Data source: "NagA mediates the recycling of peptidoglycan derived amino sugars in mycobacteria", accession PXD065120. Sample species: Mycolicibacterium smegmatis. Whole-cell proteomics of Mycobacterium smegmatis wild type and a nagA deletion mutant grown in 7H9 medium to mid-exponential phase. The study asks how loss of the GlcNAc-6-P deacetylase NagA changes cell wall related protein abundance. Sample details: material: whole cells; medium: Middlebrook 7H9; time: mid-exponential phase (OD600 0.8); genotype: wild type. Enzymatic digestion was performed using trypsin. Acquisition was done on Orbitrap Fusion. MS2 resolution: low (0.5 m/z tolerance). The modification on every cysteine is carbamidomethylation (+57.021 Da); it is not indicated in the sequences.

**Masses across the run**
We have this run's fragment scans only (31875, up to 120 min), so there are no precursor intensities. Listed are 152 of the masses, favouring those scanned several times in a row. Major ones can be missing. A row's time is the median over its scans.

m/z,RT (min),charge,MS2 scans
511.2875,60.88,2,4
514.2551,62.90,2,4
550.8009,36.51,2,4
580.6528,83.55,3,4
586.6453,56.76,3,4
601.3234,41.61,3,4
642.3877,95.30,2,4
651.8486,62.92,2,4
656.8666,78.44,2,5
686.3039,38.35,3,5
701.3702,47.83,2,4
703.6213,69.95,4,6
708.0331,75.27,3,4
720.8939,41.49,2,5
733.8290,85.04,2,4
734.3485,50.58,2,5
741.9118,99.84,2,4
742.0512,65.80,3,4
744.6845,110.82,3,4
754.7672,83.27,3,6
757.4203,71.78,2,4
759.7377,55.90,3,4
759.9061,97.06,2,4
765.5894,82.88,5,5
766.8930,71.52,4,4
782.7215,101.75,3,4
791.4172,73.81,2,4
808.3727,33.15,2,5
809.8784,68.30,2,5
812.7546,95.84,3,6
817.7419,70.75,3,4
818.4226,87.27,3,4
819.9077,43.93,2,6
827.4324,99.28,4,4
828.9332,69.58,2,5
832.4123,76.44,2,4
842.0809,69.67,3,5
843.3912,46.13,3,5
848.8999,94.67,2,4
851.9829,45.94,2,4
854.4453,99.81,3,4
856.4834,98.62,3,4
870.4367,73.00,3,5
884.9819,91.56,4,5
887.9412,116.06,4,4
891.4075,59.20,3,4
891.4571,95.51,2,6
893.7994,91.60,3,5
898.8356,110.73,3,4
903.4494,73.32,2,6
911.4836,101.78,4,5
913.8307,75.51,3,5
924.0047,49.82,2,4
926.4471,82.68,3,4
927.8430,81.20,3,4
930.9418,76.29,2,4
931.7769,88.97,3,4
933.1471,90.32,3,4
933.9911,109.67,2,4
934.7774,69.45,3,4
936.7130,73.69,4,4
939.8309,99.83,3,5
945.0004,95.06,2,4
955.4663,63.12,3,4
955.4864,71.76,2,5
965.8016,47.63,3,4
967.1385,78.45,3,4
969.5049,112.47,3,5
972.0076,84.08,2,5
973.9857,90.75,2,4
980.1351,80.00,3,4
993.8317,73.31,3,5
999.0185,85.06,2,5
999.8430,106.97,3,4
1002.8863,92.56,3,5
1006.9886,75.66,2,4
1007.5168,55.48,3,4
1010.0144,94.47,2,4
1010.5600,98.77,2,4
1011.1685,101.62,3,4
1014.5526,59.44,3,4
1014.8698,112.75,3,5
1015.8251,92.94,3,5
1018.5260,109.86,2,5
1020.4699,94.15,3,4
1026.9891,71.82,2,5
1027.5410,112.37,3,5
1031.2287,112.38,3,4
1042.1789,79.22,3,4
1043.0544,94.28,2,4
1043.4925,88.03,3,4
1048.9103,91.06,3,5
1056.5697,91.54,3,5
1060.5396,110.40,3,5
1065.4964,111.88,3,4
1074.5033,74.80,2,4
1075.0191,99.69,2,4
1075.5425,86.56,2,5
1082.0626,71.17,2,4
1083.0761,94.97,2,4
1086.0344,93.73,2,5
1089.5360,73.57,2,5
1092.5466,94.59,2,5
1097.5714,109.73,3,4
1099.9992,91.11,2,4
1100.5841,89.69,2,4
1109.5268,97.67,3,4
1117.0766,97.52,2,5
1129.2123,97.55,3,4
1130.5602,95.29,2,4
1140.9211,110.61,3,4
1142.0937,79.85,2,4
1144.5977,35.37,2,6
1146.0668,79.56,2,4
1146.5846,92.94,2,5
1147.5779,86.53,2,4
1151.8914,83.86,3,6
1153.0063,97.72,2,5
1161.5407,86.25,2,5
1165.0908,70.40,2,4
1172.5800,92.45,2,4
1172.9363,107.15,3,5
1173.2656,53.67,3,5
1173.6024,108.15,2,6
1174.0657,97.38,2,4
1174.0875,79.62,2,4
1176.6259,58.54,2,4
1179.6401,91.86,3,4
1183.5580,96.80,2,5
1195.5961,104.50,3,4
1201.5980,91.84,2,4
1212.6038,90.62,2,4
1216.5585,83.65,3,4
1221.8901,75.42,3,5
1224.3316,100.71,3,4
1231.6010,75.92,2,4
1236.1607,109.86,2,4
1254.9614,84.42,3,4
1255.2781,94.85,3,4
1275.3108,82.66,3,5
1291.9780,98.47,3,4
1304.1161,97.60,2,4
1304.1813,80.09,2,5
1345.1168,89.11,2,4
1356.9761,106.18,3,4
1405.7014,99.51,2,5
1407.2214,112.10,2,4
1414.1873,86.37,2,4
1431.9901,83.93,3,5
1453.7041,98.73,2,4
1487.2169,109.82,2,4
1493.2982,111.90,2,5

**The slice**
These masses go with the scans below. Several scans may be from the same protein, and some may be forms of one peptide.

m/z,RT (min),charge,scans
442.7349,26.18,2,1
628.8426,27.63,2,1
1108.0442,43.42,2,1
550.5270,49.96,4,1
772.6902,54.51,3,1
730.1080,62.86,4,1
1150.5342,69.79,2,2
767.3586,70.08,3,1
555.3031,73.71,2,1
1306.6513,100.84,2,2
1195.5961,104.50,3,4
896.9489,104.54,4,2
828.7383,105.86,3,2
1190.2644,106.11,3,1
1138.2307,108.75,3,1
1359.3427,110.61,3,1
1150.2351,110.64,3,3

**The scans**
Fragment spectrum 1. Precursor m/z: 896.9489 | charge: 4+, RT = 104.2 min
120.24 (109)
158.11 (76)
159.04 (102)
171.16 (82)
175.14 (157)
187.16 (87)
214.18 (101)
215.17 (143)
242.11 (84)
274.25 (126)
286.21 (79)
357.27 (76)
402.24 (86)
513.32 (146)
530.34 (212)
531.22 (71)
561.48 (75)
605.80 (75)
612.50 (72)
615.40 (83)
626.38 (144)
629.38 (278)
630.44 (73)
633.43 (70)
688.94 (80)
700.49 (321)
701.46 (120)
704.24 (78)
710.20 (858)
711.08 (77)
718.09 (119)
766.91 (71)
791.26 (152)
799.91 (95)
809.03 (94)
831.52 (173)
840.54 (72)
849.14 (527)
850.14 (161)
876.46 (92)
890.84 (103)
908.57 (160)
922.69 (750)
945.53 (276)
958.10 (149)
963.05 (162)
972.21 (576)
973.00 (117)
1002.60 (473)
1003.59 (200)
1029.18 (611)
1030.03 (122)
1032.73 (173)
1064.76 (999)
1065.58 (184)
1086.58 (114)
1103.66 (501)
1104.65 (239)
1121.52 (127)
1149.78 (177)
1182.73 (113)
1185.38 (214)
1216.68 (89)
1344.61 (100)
Peak assignments:
| m/z | ion |
|---|---|
| 175.14 | y1 |
| 274.25 | y2 |
| 402.24 | y3 |
| 530.34 | y4 |
| 629.38 | y5 |
| 700.49 | y6 |
| 831.52 | y7 |
| 945.53 | y8 |
| 1002.60 | y9 |
| 1103.66 | y10 |
| 1216.68 | y11 |
| 1344.61 | y13 |
| 214.18 | b2 |
| 513.32 | b5 |
| 626.38 | b6 |
| 1182.73 | b10 |
| 718.09 | b12^2 |
| 849.14 | b14^2 |
| 922.69 | b15^2 |
| 972.21 | b16^2 |
| 1029.18 | b17^2 |
| 1064.76 | b18^2 |
| 710.20 | b18^3 |
| 1121.52 | b19^2 |
| 1149.78 | b20^2 |
| 766.91 | b20^3 |
| 1185.38 | b21^2 |
| 158.11 | y1-NH3 |
| 612.50 | y5-NH3 |
| 1086.58 | y10-NH3 |
| 963.05 | b16-H2O^2 |
| 120.24 | imm F |
| 159.04 | imm W |
| 531.22 | y4+i |
| 630.44 | y5+i |
| 701.46 | y6+i |
| 1003.59 | y9+i |
| 1104.65 | y10+i |
Candidate peptides:
  RGAEVLWEQLHDM[Oxidation]DFVNALGALTGNMAVQQVR, probability 99%
From: Isocitrate lyase (icl, I7G4E1)

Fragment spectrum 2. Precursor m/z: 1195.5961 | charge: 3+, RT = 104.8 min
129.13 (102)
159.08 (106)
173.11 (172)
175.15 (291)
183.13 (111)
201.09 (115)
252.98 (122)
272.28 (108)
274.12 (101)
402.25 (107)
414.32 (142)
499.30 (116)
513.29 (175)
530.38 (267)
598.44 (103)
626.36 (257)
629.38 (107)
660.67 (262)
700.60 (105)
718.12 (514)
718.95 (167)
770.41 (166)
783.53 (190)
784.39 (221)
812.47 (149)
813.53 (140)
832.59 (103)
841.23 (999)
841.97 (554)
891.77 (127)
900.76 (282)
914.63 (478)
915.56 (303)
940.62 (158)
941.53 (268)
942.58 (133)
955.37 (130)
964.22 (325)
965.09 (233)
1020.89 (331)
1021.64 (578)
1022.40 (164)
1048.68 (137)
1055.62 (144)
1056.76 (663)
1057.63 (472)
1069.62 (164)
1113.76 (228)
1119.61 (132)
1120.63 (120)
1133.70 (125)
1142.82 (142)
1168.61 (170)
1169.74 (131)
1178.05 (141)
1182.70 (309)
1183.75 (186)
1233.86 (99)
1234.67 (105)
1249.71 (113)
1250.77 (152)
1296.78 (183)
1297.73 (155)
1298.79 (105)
The same neutral mass as scan 1, in a different charge state. A modification may sit on another residue here, which would move the fragments between the two sites. Recurring here: that scan's b6, b10, b12^2, y1, y2, y3, y4 and y5.
Peak assignments:
| m/z | ion |
|---|---|
| 175.15 | y1 |
| 274.12 | y2 |
| 402.25 | y3 |
| 530.38 | y4 |
| 629.38 | y5 |
| 1119.61 | y10 |
| 1133.70 | y21^2 |
| 414.32 | b4 |
| 513.29 | b5 |
| 626.36 | b6 |
| 812.47 | b7 |
| 941.53 | b8 |
| 1069.62 | b9 |
| 1182.70 | b10 |
| 660.67 | b11^2 |
| 718.12 | b12^2 |
| 783.53 | b13^2 |
| 841.23 | b14^2 |
| 914.63 | b15^2 |
| 964.22 | b16^2 |
| 1020.89 | b17^2 |
| 1056.76 | b18^2 |
| 1233.86 | b22^2 |
| 129.13 | a1 |
| 598.44 | a6 |
| 159.08 | imm W |
| 942.58 | b8+i |
| 1183.75 | b10+i |
Candidate peptides:
  RGAEVLWEQLHDMDFVNALGALTGNM[Oxidation]AVQQVR, probability 99%
From: Isocitrate lyase (icl, I7G4E1)

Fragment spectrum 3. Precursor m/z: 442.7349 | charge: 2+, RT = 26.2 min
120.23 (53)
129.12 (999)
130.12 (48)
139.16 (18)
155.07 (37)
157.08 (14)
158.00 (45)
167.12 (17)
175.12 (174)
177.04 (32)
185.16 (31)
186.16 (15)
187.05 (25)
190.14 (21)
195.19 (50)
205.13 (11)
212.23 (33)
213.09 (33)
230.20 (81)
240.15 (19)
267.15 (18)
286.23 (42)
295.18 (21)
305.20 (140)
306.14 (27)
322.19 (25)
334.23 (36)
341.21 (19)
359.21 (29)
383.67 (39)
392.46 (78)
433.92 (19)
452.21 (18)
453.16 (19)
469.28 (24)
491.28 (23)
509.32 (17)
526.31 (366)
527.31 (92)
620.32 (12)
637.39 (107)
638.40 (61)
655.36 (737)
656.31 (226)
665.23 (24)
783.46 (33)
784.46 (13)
Peak assignments:
| m/z | ion |
|---|---|
| 175.12 | y1 |
| 322.19 | y2 |
| 469.28 | y3 |
| 526.31 | y4 |
| 655.36 | y5 |
| 783.46 | y6 |
| 230.20 | b2 |
| 359.21 | b3 |
| 305.20 | y2-NH3 |
| 637.39 | y5-H2O |
| 212.23 | b2-H2O |
| 213.09 | b2-NH3 |
| 120.23 | imm F |
| 527.31 | y4+i |
| 656.31 | y5+i |
| 784.46 | y6+i |
Candidate peptides:
  TKEGFFR, probability 99%
From: Isocitrate lyase (icl, I7G4E1)

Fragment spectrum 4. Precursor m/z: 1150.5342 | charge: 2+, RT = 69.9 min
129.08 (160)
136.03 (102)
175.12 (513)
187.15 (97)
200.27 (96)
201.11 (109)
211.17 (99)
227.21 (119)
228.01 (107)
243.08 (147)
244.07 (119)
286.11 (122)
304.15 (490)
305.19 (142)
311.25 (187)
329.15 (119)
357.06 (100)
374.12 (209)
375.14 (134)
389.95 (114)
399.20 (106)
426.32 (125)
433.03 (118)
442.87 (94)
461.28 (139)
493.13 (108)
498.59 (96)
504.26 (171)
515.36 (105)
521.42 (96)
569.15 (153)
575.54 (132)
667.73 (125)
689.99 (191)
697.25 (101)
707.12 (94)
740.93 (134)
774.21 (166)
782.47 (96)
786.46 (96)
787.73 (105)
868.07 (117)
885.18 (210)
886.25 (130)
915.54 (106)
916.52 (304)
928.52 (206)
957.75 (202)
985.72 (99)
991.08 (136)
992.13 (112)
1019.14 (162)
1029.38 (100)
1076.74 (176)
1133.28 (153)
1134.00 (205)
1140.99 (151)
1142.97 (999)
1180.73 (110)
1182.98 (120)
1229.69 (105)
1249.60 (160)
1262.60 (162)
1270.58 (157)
Peak assignments:
| m/z | ion |
|---|---|
| 175.12 | y1 |
| 304.15 | y2 |
| 504.26 | y4 |
| 885.18 | y14^2 |
| 243.08 | b2 |
| 374.12 | b3 |
| 461.28 | b4 |
| 286.11 | y2-H2O |
| 357.06 | b3-NH3 |
| 136.03 | imm Y |
Candidate peptides:
  NQMSAYVELQEREFAAEER, probability 99%
From: Isocitrate lyase (icl, I7G4E1)

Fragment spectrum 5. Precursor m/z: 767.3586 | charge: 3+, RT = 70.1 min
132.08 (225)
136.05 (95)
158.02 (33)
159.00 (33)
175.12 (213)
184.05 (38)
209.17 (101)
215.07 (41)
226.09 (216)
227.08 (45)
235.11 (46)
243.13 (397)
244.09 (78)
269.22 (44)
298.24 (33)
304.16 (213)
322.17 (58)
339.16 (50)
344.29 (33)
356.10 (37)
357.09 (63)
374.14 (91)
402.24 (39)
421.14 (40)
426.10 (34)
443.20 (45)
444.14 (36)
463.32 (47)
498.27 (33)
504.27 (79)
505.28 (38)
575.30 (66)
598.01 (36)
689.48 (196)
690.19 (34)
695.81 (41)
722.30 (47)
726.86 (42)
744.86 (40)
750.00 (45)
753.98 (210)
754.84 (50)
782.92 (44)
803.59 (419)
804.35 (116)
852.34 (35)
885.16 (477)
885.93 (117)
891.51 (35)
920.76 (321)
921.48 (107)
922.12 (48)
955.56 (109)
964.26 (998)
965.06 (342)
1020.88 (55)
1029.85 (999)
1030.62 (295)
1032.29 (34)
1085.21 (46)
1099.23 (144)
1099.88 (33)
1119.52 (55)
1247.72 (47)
Same neutral mass as scan 4, in a different charge state and at about the same time. The peaks in common include scan 4's b2, b3, y1, y2 and y14^2.
Peak assignments:
| m/z | ion |
|---|---|
| 175.12 | y1 |
| 304.16 | y2 |
| 575.30 | y5 |
| 722.30 | y6 |
| 689.48 | y11^2 |
| 753.98 | y12^2 |
| 803.59 | y13^2 |
| 885.16 | y14^2 |
| 920.76 | y15^2 |
| 964.26 | y16^2 |
| 1029.85 | y17^2 |
| 243.13 | b2 |
| 374.14 | b3 |
| 1119.52 | y9-NH3 |
| 744.86 | y12-H2O^2 |
| 226.09 | b2-NH3 |
| 356.10 | b3-H2O |
| 357.09 | b3-NH3 |
| 443.20 | b4-H2O |
| 215.07 | a2 |
| 136.05 | imm Y |
Candidate peptides:
  NQMSAYVELQEREFAAEER, probability 99%
From: Isocitrate lyase (icl, I7G4E1)

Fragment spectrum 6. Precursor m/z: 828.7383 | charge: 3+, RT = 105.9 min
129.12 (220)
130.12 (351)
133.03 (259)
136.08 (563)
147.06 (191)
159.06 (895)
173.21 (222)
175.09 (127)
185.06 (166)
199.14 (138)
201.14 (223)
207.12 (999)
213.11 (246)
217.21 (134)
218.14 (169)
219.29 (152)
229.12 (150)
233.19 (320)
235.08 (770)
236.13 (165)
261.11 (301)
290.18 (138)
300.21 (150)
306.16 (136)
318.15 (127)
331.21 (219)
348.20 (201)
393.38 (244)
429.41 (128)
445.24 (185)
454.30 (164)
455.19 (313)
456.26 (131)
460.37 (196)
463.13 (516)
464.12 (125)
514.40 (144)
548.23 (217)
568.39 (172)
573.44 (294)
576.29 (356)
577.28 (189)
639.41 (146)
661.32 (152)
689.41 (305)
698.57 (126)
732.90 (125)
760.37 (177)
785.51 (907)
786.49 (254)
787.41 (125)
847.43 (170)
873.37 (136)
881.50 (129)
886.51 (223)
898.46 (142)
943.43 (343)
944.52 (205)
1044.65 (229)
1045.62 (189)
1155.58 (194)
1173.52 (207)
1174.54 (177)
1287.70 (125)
Peak assignments:
| m/z | ion |
|---|---|
| 147.06 | y1 |
| 218.14 | y2 |
| 331.21 | y3 |
| 460.37 | y4 |
| 573.44 | y5 |
| 785.51 | y7 |
| 393.38 | y7^2 |
| 886.51 | y8 |
| 943.43 | y9 |
| 1044.65 | y10 |
| 1173.52 | y11 |
| 235.08 | b2 |
| 306.16 | b3 |
| 881.50 | b8 |
| 129.12 | y1-H2O |
| 130.12 | y1-NH3 |
| 201.14 | y2-NH3 |
| 1155.58 | y11-H2O |
| 217.21 | b2-H2O |
| 548.23 | b5-H2O |
| 207.12 | a2 |
| 136.08 | imm Y |
| 159.06 | imm W |
| 786.49 | y7+i |
| 944.52 | y9+i |
| 1045.62 | y10+i |
| 1174.54 | y11+i |
Candidate peptides:
  AYAPYSDLIWMETGTPDLELAK, probability 99%
From: Isocitrate lyase (icl, I7G4E1)

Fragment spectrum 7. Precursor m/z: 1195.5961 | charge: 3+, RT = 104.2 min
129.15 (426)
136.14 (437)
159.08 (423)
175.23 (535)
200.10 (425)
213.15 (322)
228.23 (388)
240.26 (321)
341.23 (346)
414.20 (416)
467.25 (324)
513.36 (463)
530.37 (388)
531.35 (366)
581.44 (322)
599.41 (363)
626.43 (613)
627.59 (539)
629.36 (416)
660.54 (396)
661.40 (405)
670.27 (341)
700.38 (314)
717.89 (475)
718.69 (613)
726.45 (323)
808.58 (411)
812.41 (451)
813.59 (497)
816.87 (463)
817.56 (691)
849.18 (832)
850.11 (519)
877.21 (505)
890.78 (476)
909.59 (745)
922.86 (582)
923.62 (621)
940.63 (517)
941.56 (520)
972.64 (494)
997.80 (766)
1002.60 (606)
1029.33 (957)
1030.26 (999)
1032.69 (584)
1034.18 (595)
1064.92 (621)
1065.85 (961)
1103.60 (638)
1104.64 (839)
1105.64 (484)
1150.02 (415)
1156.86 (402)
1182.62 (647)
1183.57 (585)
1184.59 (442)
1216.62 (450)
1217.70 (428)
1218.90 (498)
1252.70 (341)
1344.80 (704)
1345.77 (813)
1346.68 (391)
Same precursor as scan 2. A modification may sit on another residue here, which would move the fragments between the two sites. Shared peaks include that scan's b6, b8, b10, b11^2, b12^2, y1, y4 and y5.
Peak assignments:
| m/z | ion |
|---|---|
| 175.23 | y1 |
| 530.37 | y4 |
| 629.36 | y5 |
| 700.38 | y6 |
| 1002.60 | y9 |
| 1103.60 | y10 |
| 1216.62 | y11 |
| 1344.80 | y13 |
| 414.20 | b4 |
| 513.36 | b5 |
| 626.43 | b6 |
| 941.56 | b8 |
| 1182.62 | b10 |
| 660.54 | b11^2 |
| 717.89 | b12^2 |
| 849.18 | b14^2 |
| 1029.33 | b17^2 |
| 129.15 | a1 |
| 159.08 | imm W |
| 1183.57 | b10+i |
| 1217.70 | y11+i |
Candidate peptides:
  RGAEVLWEQLHDM[Oxidation]DFVNALGALTGNMAVQQVR, probability 99%
From: Isocitrate lyase (icl, I7G4E1)

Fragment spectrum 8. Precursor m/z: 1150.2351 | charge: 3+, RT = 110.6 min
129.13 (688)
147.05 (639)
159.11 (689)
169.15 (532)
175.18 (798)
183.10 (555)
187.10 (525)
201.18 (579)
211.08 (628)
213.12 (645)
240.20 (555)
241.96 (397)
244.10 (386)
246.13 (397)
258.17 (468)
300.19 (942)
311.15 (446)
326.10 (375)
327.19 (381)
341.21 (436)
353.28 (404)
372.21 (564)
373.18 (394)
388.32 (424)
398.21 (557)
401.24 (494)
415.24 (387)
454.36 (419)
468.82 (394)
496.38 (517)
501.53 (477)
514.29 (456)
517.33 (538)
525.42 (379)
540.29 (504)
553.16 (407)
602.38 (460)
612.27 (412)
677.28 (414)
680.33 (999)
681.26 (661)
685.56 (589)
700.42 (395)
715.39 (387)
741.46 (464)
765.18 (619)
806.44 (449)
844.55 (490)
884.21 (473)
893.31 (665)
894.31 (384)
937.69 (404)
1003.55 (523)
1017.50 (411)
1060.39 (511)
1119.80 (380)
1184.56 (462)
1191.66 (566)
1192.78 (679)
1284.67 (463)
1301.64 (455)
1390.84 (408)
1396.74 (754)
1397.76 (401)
Peak assignments:
| m/z | ion |
|---|---|
| 147.05 | y1 |
| 388.32 | y3 |
| 517.33 | y4 |
| 680.33 | y5 |
| 893.31 | y7 |
| 1191.66 | y11 |
| 1301.64 | b12 |
| 211.08 | b2-H2O |
| 258.17 | a3 |
| 159.11 | imm W |
| 894.31 | y7+i |
Candidate peptides:
  VEGDTSVENWLAPIVADGEAGFGGALNVYELQK, probability 90%
From: Isocitrate lyase (icl, I7G4E1)

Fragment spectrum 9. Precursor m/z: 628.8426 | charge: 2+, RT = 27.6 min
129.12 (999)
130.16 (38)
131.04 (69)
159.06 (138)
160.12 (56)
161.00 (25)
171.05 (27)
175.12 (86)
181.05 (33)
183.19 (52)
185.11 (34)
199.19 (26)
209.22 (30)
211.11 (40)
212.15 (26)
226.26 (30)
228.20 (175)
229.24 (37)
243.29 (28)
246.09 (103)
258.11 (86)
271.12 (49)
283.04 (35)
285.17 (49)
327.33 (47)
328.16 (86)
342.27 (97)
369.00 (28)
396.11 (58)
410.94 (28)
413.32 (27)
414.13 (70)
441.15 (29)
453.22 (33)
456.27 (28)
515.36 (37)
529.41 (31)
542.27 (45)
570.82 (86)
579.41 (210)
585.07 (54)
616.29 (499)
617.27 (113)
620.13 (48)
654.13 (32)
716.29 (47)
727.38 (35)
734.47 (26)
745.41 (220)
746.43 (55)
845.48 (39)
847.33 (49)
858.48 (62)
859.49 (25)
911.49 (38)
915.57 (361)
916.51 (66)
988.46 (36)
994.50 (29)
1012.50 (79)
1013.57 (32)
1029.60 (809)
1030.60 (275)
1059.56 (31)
Peak assignments:
| m/z | ion |
|---|---|
| 175.12 | y1 |
| 246.09 | y2 |
| 616.29 | y5 |
| 745.41 | y6 |
| 858.48 | y7 |
| 915.57 | y8 |
| 1029.60 | y9 |
| 515.36 | y9^2 |
| 579.41 | y10^2 |
| 228.20 | b2 |
| 342.27 | b3 |
| 727.38 | y6-H2O |
| 1012.50 | y9-NH3 |
| 211.11 | b2-NH3 |
| 994.50 | b9-NH3 |
| 617.27 | y5+i |
| 746.43 | y6+i |
| 859.49 | y7+i |
| 916.51 | y8+i |
| 1013.57 | y9-NH3+i |
| 1030.60 | y9+i |
Candidate peptides:
  VKNGLEPCIAR, probability 99%
From: Isocitrate lyase (icl, I7G4E1)

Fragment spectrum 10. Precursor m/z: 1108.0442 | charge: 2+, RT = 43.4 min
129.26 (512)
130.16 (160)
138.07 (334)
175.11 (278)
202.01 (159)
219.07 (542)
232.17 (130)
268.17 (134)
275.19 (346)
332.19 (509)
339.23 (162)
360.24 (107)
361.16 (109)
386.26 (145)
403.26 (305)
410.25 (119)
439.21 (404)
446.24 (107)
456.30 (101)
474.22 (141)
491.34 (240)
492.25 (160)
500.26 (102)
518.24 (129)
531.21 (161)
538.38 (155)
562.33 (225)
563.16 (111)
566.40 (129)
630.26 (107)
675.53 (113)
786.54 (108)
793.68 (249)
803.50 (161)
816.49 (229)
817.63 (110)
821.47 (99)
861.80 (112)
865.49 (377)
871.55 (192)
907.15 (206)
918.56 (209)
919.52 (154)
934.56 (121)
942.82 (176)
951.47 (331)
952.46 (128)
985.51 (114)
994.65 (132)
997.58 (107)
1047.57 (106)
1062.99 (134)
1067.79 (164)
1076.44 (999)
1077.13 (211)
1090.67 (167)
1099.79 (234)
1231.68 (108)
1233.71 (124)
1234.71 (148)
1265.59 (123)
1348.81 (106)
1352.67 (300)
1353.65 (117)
Peak assignments:
| m/z | ion |
|---|---|
| 275.19 | y2 |
| 491.34 | y4 |
| 562.33 | y5 |
| 675.53 | y6 |
| 803.50 | y7 |
| 918.56 | y8 |
| 1047.57 | y9 |
| 1233.71 | y10 |
| 793.68 | y14^2 |
| 871.55 | y16^2 |
| 907.15 | y17^2 |
| 219.07 | b2 |
| 332.19 | b3 |
| 403.26 | b4 |
| 474.22 | b5 |
| 531.21 | b6 |
| 630.26 | b7 |
| 386.26 | y3-H2O |
| 786.54 | y7-NH3 |
| 456.30 | b5-H2O |
| 446.24 | a5 |
| 129.26 | y1-H2O or y2-H2O^2 |
| 563.16 | y5+i |
| 919.52 | y8+i |
Candidate peptides:
  AM[Oxidation]IAAGVAGSHWEDQLASEKK, probability 99%
From: Isocitrate lyase (icl, I7G4E1)

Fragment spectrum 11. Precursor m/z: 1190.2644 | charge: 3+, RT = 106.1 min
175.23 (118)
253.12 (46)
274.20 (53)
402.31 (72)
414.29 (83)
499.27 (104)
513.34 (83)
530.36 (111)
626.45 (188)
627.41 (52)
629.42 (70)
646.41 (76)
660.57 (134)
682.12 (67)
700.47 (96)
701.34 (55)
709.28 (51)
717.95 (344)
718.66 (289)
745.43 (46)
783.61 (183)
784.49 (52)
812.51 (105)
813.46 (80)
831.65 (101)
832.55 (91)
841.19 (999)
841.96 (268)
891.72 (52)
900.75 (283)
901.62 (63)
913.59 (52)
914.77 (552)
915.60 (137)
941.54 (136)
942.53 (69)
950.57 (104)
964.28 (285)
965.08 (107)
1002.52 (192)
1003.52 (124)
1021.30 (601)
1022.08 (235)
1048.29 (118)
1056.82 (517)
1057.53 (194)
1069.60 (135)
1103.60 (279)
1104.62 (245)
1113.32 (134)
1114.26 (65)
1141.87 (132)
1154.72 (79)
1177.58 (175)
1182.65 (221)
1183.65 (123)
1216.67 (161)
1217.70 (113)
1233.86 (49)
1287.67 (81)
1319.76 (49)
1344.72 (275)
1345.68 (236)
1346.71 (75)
Against scan 2, this peptide measures about 16.00 Da lighter. Shared peaks include scan 2's b16^2, b17^2, b22^2, y1, y2, y3, y4 and y5. Moved by the same mass: that scan's y10 to 1103.60.
Peak assignments:
| m/z | ion |
|---|---|
| 175.23 | y1 |
| 274.20 | y2 |
| 402.31 | y3 |
| 530.36 | y4 |
| 629.42 | y5 |
| 700.47 | y6 |
| 1002.52 | y9 |
| 1103.60 | y10 |
| 1216.67 | y11 |
| 1287.67 | y12 |
| 1344.72 | y13 |
| 414.29 | b4 |
| 513.34 | b5 |
| 626.45 | b6 |
| 812.51 | b7 |
| 941.54 | b8 |
| 1069.60 | b9 |
| 1182.65 | b10 |
| 1319.76 | b11 |
| 660.57 | b11^2 |
| 717.95 | b12^2 |
| 783.61 | b13^2 |
| 841.19 | b14^2 |
| 914.77 | b15^2 |
| 964.28 | b16^2 |
| 1021.30 | b17^2 |
| 1113.32 | b19^2 |
| 1141.87 | b20^2 |
| 1233.86 | b22^2 |
| 1154.72 | a10 |
| 1056.82 | b18^2 or b29^3 |
| 627.41 | b6+i |
| 701.34 | y6+i |
| 942.53 | b8+i |
| 1003.52 | y9+i |
| 1104.62 | y10+i |
| 1183.65 | b10+i |
| 1217.70 | y11+i |
| 1345.68 | y13+i |
Candidate peptides:
  RGAEVLWEQLHDMDFVNALGALTGNMAVQQVR, probability 99%
From: Isocitrate lyase (icl, I7G4E1)

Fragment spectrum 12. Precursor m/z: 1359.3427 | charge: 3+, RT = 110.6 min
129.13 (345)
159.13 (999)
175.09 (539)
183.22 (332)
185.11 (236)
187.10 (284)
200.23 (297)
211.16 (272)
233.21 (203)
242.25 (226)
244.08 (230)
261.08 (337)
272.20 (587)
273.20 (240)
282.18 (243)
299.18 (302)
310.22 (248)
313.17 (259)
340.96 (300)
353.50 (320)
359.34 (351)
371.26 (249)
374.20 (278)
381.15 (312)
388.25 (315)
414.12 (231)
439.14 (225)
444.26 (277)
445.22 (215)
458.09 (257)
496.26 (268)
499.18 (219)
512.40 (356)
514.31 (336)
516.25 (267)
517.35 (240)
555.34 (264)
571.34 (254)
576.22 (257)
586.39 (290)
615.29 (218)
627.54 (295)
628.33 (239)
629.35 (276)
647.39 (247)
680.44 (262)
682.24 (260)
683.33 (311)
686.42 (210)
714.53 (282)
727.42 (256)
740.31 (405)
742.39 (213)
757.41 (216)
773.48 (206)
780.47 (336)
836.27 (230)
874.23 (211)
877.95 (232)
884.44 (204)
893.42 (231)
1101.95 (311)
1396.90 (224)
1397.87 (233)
Against scan 8, the neutral mass is about 627.32 Da heavier. The peaks in common include scan 8's y3, y5 and y7.
Peak assignments:
| m/z | ion |
|---|---|
| 388.25 | y3 |
| 680.44 | y5 |
| 340.96 | y5^2 |
| 893.42 | y7 |
| 884.44 | y17^2 |
| 187.10 | b2 |
| 727.42 | b7 |
| 129.13 | y1-H2O |
| 371.26 | y3-NH3 |
| 159.13 | imm W |
Candidate peptides:
  ADEIAKVEGDTSVENWLAPIVADGEAGFGGALNVYELQK, probability 60%
From: Isocitrate lyase (icl, I7G4E1), if the peptide is right

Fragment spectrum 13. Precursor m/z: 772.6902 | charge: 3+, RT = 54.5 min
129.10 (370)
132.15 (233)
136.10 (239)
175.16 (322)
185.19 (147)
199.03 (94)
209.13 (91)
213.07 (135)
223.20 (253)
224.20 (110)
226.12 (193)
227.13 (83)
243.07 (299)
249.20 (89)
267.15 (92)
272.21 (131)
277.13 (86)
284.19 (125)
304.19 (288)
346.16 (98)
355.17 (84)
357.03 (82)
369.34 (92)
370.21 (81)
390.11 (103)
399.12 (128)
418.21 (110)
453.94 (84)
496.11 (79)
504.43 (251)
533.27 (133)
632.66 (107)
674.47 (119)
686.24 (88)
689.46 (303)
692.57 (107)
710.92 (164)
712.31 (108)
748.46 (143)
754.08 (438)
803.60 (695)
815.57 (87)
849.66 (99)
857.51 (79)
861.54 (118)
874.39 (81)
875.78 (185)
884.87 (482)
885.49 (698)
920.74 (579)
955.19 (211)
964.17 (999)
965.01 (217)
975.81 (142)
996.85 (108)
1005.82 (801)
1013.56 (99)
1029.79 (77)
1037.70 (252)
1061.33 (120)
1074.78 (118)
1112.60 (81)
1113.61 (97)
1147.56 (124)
Compared with scan 5, this peptide measures about 15.99 Da heavier. Shared peaks include that scan's y1, y2, y11^2, y12^2, y13^2, y14^2, y15^2 and y16^2. Moved by the same mass, divided by the ion's charge: scan 5's b3 to 390.11, y17^2 to 1037.70.
Peak assignments:
| m/z | ion |
|---|---|
| 175.16 | y1 |
| 304.19 | y2 |
| 689.46 | y11^2 |
| 754.08 | y12^2 |
| 803.60 | y13^2 |
| 884.87 | y14^2 |
| 920.74 | y15^2 |
| 964.17 | y16^2 |
| 1037.70 | y17^2 |
| 243.07 | b2 |
| 390.11 | b3 |
| 226.12 | b2-NH3 |
| 504.43 | y4 or y8^2 |
| 136.10 | imm Y |
Candidate peptides:
  NQM[Oxidation]SAYVELQEREFAAEER, probability 99%
From: Isocitrate lyase (icl, I7G4E1)

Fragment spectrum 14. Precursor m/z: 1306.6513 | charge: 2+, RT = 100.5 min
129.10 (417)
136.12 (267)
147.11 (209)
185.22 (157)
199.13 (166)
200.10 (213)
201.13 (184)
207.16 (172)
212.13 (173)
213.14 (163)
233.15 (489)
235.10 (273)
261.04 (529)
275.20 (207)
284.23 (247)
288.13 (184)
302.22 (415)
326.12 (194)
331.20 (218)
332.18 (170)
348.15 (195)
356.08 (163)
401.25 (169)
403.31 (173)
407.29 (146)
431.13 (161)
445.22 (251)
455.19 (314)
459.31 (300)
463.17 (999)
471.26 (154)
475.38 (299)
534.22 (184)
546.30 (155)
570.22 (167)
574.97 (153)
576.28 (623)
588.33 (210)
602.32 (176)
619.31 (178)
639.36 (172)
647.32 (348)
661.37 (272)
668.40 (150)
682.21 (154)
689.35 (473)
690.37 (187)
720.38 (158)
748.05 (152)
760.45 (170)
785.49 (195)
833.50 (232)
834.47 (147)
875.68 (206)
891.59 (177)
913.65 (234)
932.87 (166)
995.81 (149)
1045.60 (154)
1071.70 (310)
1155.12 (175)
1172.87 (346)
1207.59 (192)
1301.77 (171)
Against scan 6, the neutral mass is about 128.09 Da heavier. Shared peaks include that scan's b2 and y1. Shifted by that mass: scan 6's y3 to 459.31 (y4 here), y4 to 588.33 (y5 here), y7 to 913.65 (y8 here), y9 to 1071.70 (y10 here), y10 to 1172.87 (y11 here).
Peak assignments:
| m/z | ion |
|---|---|
| 147.11 | y1 |
| 275.20 | y2 |
| 459.31 | y4 |
| 588.33 | y5 |
| 913.65 | y8 |
| 1071.70 | y10 |
| 1172.87 | y11 |
| 1301.77 | y12 |
| 235.10 | b2 |
| 403.31 | b4 |
| 129.10 | y1-H2O |
| 288.13 | b3-H2O |
| 207.16 | a2 |
| 136.12 | imm Y |
Candidate peptides:
  AYAPYSDLIWMETGTPDLELAKK, probability 90%
From: Isocitrate lyase (icl, I7G4E1)

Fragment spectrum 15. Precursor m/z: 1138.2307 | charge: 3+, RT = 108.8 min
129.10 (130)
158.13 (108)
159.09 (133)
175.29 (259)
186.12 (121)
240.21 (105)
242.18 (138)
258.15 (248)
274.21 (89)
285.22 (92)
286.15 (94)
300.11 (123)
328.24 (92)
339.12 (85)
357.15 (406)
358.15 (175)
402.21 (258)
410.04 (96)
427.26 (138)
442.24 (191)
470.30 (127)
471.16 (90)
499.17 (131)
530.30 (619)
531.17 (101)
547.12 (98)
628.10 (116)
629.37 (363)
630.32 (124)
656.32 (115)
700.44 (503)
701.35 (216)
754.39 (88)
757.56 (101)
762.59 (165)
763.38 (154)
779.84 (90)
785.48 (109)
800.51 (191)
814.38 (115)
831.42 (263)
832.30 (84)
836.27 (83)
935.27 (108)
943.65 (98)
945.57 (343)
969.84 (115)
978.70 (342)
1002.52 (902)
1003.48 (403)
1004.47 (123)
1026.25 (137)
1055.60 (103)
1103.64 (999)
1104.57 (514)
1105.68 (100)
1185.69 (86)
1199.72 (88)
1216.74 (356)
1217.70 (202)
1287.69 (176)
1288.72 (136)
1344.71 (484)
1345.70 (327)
Compared with scan 11, this peptide measures about 156.10 Da lighter. Shared peaks include scan 11's y4, y5, y6, y9, y10, y11, y12 and y13. Moved by the same mass: scan 11's b4 to 258.15 (b3 here), b5 to 357.15 (b4 here), b6 to 470.30 (b5 here), b7 to 656.32 (b6 here), b8 to 785.48 (b7 here).
Peak assignments:
| m/z | ion |
|---|---|
| 274.21 | y2 |
| 402.21 | y3 |
| 530.30 | y4 |
| 629.37 | y5 |
| 700.44 | y6 |
| 831.42 | y7 |
| 945.57 | y8 |
| 1002.52 | y9 |
| 1103.64 | y10 |
| 1216.74 | y11 |
| 1287.69 | y12 |
| 1344.71 | y13 |
| 129.10 | b2 |
| 258.15 | b3 |
| 357.15 | b4 |
| 470.30 | b5 |
| 656.32 | b6 |
| 785.48 | b7 |
| 978.70 | b17^2 |
| 158.13 | y1-NH3 |
| 814.38 | y7-NH3 |
| 339.12 | b4-H2O |
| 442.24 | a5 |
| 159.09 | imm W |
| 531.17 | y4+i |
| 630.32 | y5+i |
| 701.35 | y6+i |
| 832.30 | y7+i |
| 1003.48 | y9+i |
| 1104.57 | y10+i |
| 1217.70 | y11+i |
| 1288.72 | y12+i |
| 1345.70 | y13+i |
Candidate peptides:
  GAEVLWEQLHDMDFVNALGALTGNMAVQQVR, probability 99%
From: Isocitrate lyase (icl, I7G4E1)

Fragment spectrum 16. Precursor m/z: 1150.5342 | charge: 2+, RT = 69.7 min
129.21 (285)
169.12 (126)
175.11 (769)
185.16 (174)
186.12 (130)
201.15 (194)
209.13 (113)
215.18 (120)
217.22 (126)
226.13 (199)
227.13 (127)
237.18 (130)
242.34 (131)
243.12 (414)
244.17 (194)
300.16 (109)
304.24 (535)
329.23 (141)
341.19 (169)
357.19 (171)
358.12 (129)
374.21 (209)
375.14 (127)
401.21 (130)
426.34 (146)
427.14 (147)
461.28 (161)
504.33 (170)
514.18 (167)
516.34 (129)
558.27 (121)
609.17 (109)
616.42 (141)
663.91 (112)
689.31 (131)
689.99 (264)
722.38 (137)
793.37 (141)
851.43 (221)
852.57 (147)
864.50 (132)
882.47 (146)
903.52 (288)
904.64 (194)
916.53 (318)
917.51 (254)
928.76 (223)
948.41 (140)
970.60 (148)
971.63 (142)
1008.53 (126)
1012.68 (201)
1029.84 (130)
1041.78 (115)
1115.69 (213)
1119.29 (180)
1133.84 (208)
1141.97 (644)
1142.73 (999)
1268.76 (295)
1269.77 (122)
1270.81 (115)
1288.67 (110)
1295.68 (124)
Same precursor as scan 4 and at about the same time. The peaks in common include that scan's b2, b3, b4, y1, y2 and y4.
Peak assignments:
| m/z | ion |
|---|---|
| 175.11 | y1 |
| 304.24 | y2 |
| 504.33 | y4 |
| 722.38 | y6 |
| 851.43 | y7 |
| 243.12 | b2 |
| 374.21 | b3 |
| 461.28 | b4 |
| 558.27 | y5-NH3 |
| 226.13 | b2-NH3 |
| 357.19 | b3-NH3 |
| 514.18 | b5-H2O |
| 215.18 | a2 |
| 1008.53 | a9 |
| 1141.97 | prec-H2O^2 |
| 852.57 | y7+i |
Candidate peptides:
  NQMSAYVELQEREFAAEER, probability 99%
From: Isocitrate lyase (icl, I7G4E1)

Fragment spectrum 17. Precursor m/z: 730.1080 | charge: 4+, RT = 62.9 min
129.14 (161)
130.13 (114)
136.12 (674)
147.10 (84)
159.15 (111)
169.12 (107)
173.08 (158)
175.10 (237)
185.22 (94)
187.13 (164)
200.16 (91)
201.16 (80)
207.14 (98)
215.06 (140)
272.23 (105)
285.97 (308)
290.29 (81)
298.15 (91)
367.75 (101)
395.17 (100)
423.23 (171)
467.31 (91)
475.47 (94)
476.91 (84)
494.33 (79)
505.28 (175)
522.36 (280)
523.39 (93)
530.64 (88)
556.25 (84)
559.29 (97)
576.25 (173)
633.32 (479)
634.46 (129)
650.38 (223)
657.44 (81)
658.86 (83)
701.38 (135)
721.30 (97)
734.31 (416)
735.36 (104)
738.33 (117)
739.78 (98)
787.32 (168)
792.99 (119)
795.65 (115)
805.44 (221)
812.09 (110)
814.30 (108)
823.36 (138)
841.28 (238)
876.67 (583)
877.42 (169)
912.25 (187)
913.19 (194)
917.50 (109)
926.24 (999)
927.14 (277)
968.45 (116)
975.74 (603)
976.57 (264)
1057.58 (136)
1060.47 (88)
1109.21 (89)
Peak assignments:
| m/z | ion |
|---|---|
| 175.10 | y1 |
| 290.29 | y2 |
| 505.28 | y4 |
| 576.25 | y5 |
| 633.32 | y6 |
| 734.31 | y7 |
| 367.75 | y7^2 |
| 805.44 | y8 |
| 968.45 | y9 |
| 285.97 | b3 |
| 423.23 | b4 |
| 522.36 | b5 |
| 650.38 | b6 |
| 467.31 | b9^2 |
| 876.67 | b16^2 |
| 926.24 | b17^2 |
| 975.74 | b18^2 |
| 129.14 | a2 |
| 494.33 | a5 |
| 559.29 | y5-NH3 or b11^2 |
| 787.32 | b8-NH3 or y8-H2O |
| 136.12 | imm Y |
| 523.39 | b5+i |
| 634.46 | y6+i |
| 735.36 | y7+i |
Candidate peptides:
  VGEHVQPGELAERYDAVVYATGAQSDR, probability 99%
From: ferredoxin--NADP(+) reductase (MSMEG2086, A4ZHS2)

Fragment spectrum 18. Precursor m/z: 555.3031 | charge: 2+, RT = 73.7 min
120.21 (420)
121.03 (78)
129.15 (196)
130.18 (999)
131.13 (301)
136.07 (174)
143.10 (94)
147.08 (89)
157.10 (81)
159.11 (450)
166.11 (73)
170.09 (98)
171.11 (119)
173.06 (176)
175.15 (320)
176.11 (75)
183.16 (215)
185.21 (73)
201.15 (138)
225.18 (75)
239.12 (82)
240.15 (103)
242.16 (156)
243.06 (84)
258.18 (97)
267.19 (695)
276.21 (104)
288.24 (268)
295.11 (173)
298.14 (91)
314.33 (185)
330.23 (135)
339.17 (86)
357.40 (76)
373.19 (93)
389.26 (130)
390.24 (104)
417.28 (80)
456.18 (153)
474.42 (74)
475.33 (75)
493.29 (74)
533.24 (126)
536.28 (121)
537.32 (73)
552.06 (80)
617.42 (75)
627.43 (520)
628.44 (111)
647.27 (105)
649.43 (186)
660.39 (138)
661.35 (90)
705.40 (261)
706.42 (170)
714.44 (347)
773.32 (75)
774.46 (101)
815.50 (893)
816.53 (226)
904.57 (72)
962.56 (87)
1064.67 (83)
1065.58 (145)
Peak assignments:
| m/z | ion |
|---|---|
| 175.15 | y1 |
| 288.24 | y2 |
| 417.28 | y3 |
| 627.43 | y5 |
| 314.33 | y5^2 |
| 714.44 | y6 |
| 815.50 | y7 |
| 962.56 | y8 |
| 295.11 | b2 |
| 157.10 | y1-H2O |
| 267.19 | a2 |
| 628.44 | y5+i |
| 816.53 | y7+i |
Candidate peptides:
  FFTSPIELR, probability 99%
From: ferredoxin--NADP(+) reductase (MSMEG2086, A4ZHS2)

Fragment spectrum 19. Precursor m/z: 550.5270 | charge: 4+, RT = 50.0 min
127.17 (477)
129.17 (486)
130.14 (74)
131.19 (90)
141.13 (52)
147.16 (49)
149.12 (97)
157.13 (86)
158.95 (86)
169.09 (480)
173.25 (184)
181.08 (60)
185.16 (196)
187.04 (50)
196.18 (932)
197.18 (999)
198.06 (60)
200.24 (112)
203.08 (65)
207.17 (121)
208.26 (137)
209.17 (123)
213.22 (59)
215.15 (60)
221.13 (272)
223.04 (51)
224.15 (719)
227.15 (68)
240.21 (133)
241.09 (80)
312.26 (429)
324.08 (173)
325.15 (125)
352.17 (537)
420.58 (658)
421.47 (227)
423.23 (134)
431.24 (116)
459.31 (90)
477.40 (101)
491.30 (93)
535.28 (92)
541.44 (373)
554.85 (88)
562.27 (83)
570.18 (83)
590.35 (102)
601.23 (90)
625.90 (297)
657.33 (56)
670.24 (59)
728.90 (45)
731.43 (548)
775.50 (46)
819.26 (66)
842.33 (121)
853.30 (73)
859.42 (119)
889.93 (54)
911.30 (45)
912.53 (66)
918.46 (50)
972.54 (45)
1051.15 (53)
Compared with scan 10, this peptide measures about 15.99 Da lighter. Shared peaks include that scan's y4, y5 and y8. Shifted by that mass: that scan's b2 to 203.08.
Peak assignments:
| m/z | ion |
|---|---|
| 147.16 | y1 |
| 491.30 | y4 |
| 562.27 | y5 |
| 918.46 | y8 |
| 203.08 | b2 |
| 819.26 | b16^2 |
| 129.17 | y1-H2O |
| 185.16 | b2-H2O |
| 158.95 | imm W |
Candidate peptides:
  AMIAAGVAGSHWEDQLASEKK, probability 90%
From: Isocitrate lyase (icl, I7G4E1)

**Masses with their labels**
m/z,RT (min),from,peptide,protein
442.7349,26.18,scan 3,TKEGFFR,icl
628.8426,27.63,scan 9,VKNGLEPCIAR,icl
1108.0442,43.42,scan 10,AM[Oxidation]IAAGVAGSHWEDQLASEKK,icl
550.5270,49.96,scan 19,AMIAAGVAGSHWEDQLASEKK,icl
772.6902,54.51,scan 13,NQM[Oxidation]SAYVELQEREFAAEER,icl
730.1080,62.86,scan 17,VGEHVQPGELAERYDAVVYATGAQSDR,ferredoxin--NADP(+) reductase (A4ZHS2)
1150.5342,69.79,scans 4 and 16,NQMSAYVELQEREFAAEER,icl
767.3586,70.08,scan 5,NQMSAYVELQEREFAAEER,icl
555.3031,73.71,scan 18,FFTSPIELR,ferredoxin--NADP(+) reductase (A4ZHS2)
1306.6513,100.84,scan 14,AYAPYSDLIWMETGTPDLELAKK,icl
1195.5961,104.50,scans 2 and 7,RGAEVLWEQLHDM[Oxidation]DFVNALGALTGNMAVQQVR,icl
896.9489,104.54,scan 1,RGAEVLWEQLHDM[Oxidation]DFVNALGALTGNMAVQQVR,icl
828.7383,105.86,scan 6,AYAPYSDLIWMETGTPDLELAK,icl
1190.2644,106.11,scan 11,RGAEVLWEQLHDMDFVNALGALTGNMAVQQVR,icl
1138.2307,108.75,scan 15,GAEVLWEQLHDMDFVNALGALTGNMAVQQVR,icl
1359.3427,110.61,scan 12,ADEIAKVEGDTSVENWLAPIVADGEAGFGGALNVYELQK (uncertain),"icl, if the peptide is right"
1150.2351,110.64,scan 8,VEGDTSVENWLAPIVADGEAGFGGALNVYELQK,icl

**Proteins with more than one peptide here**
- Scans 1, 2, 3, 4, 5, 6, 7, 8, 9, 10, 11, 13, 14, 15, 16 and 19: 9 peptides of Isocitrate lyase (icl, I7G4E1). These scans cover residues 51-82, 137-190, 254-271, 274-296 and 368-386 of its 428 residues. Scan 12 may belong here too.
- Scans 17 and 18: 2 peptides of ferredoxin--NADP(+) reductase (MSMEG2086, A4ZHS2). These scans cover residues 97-123 and 287-295 of its 468 residues.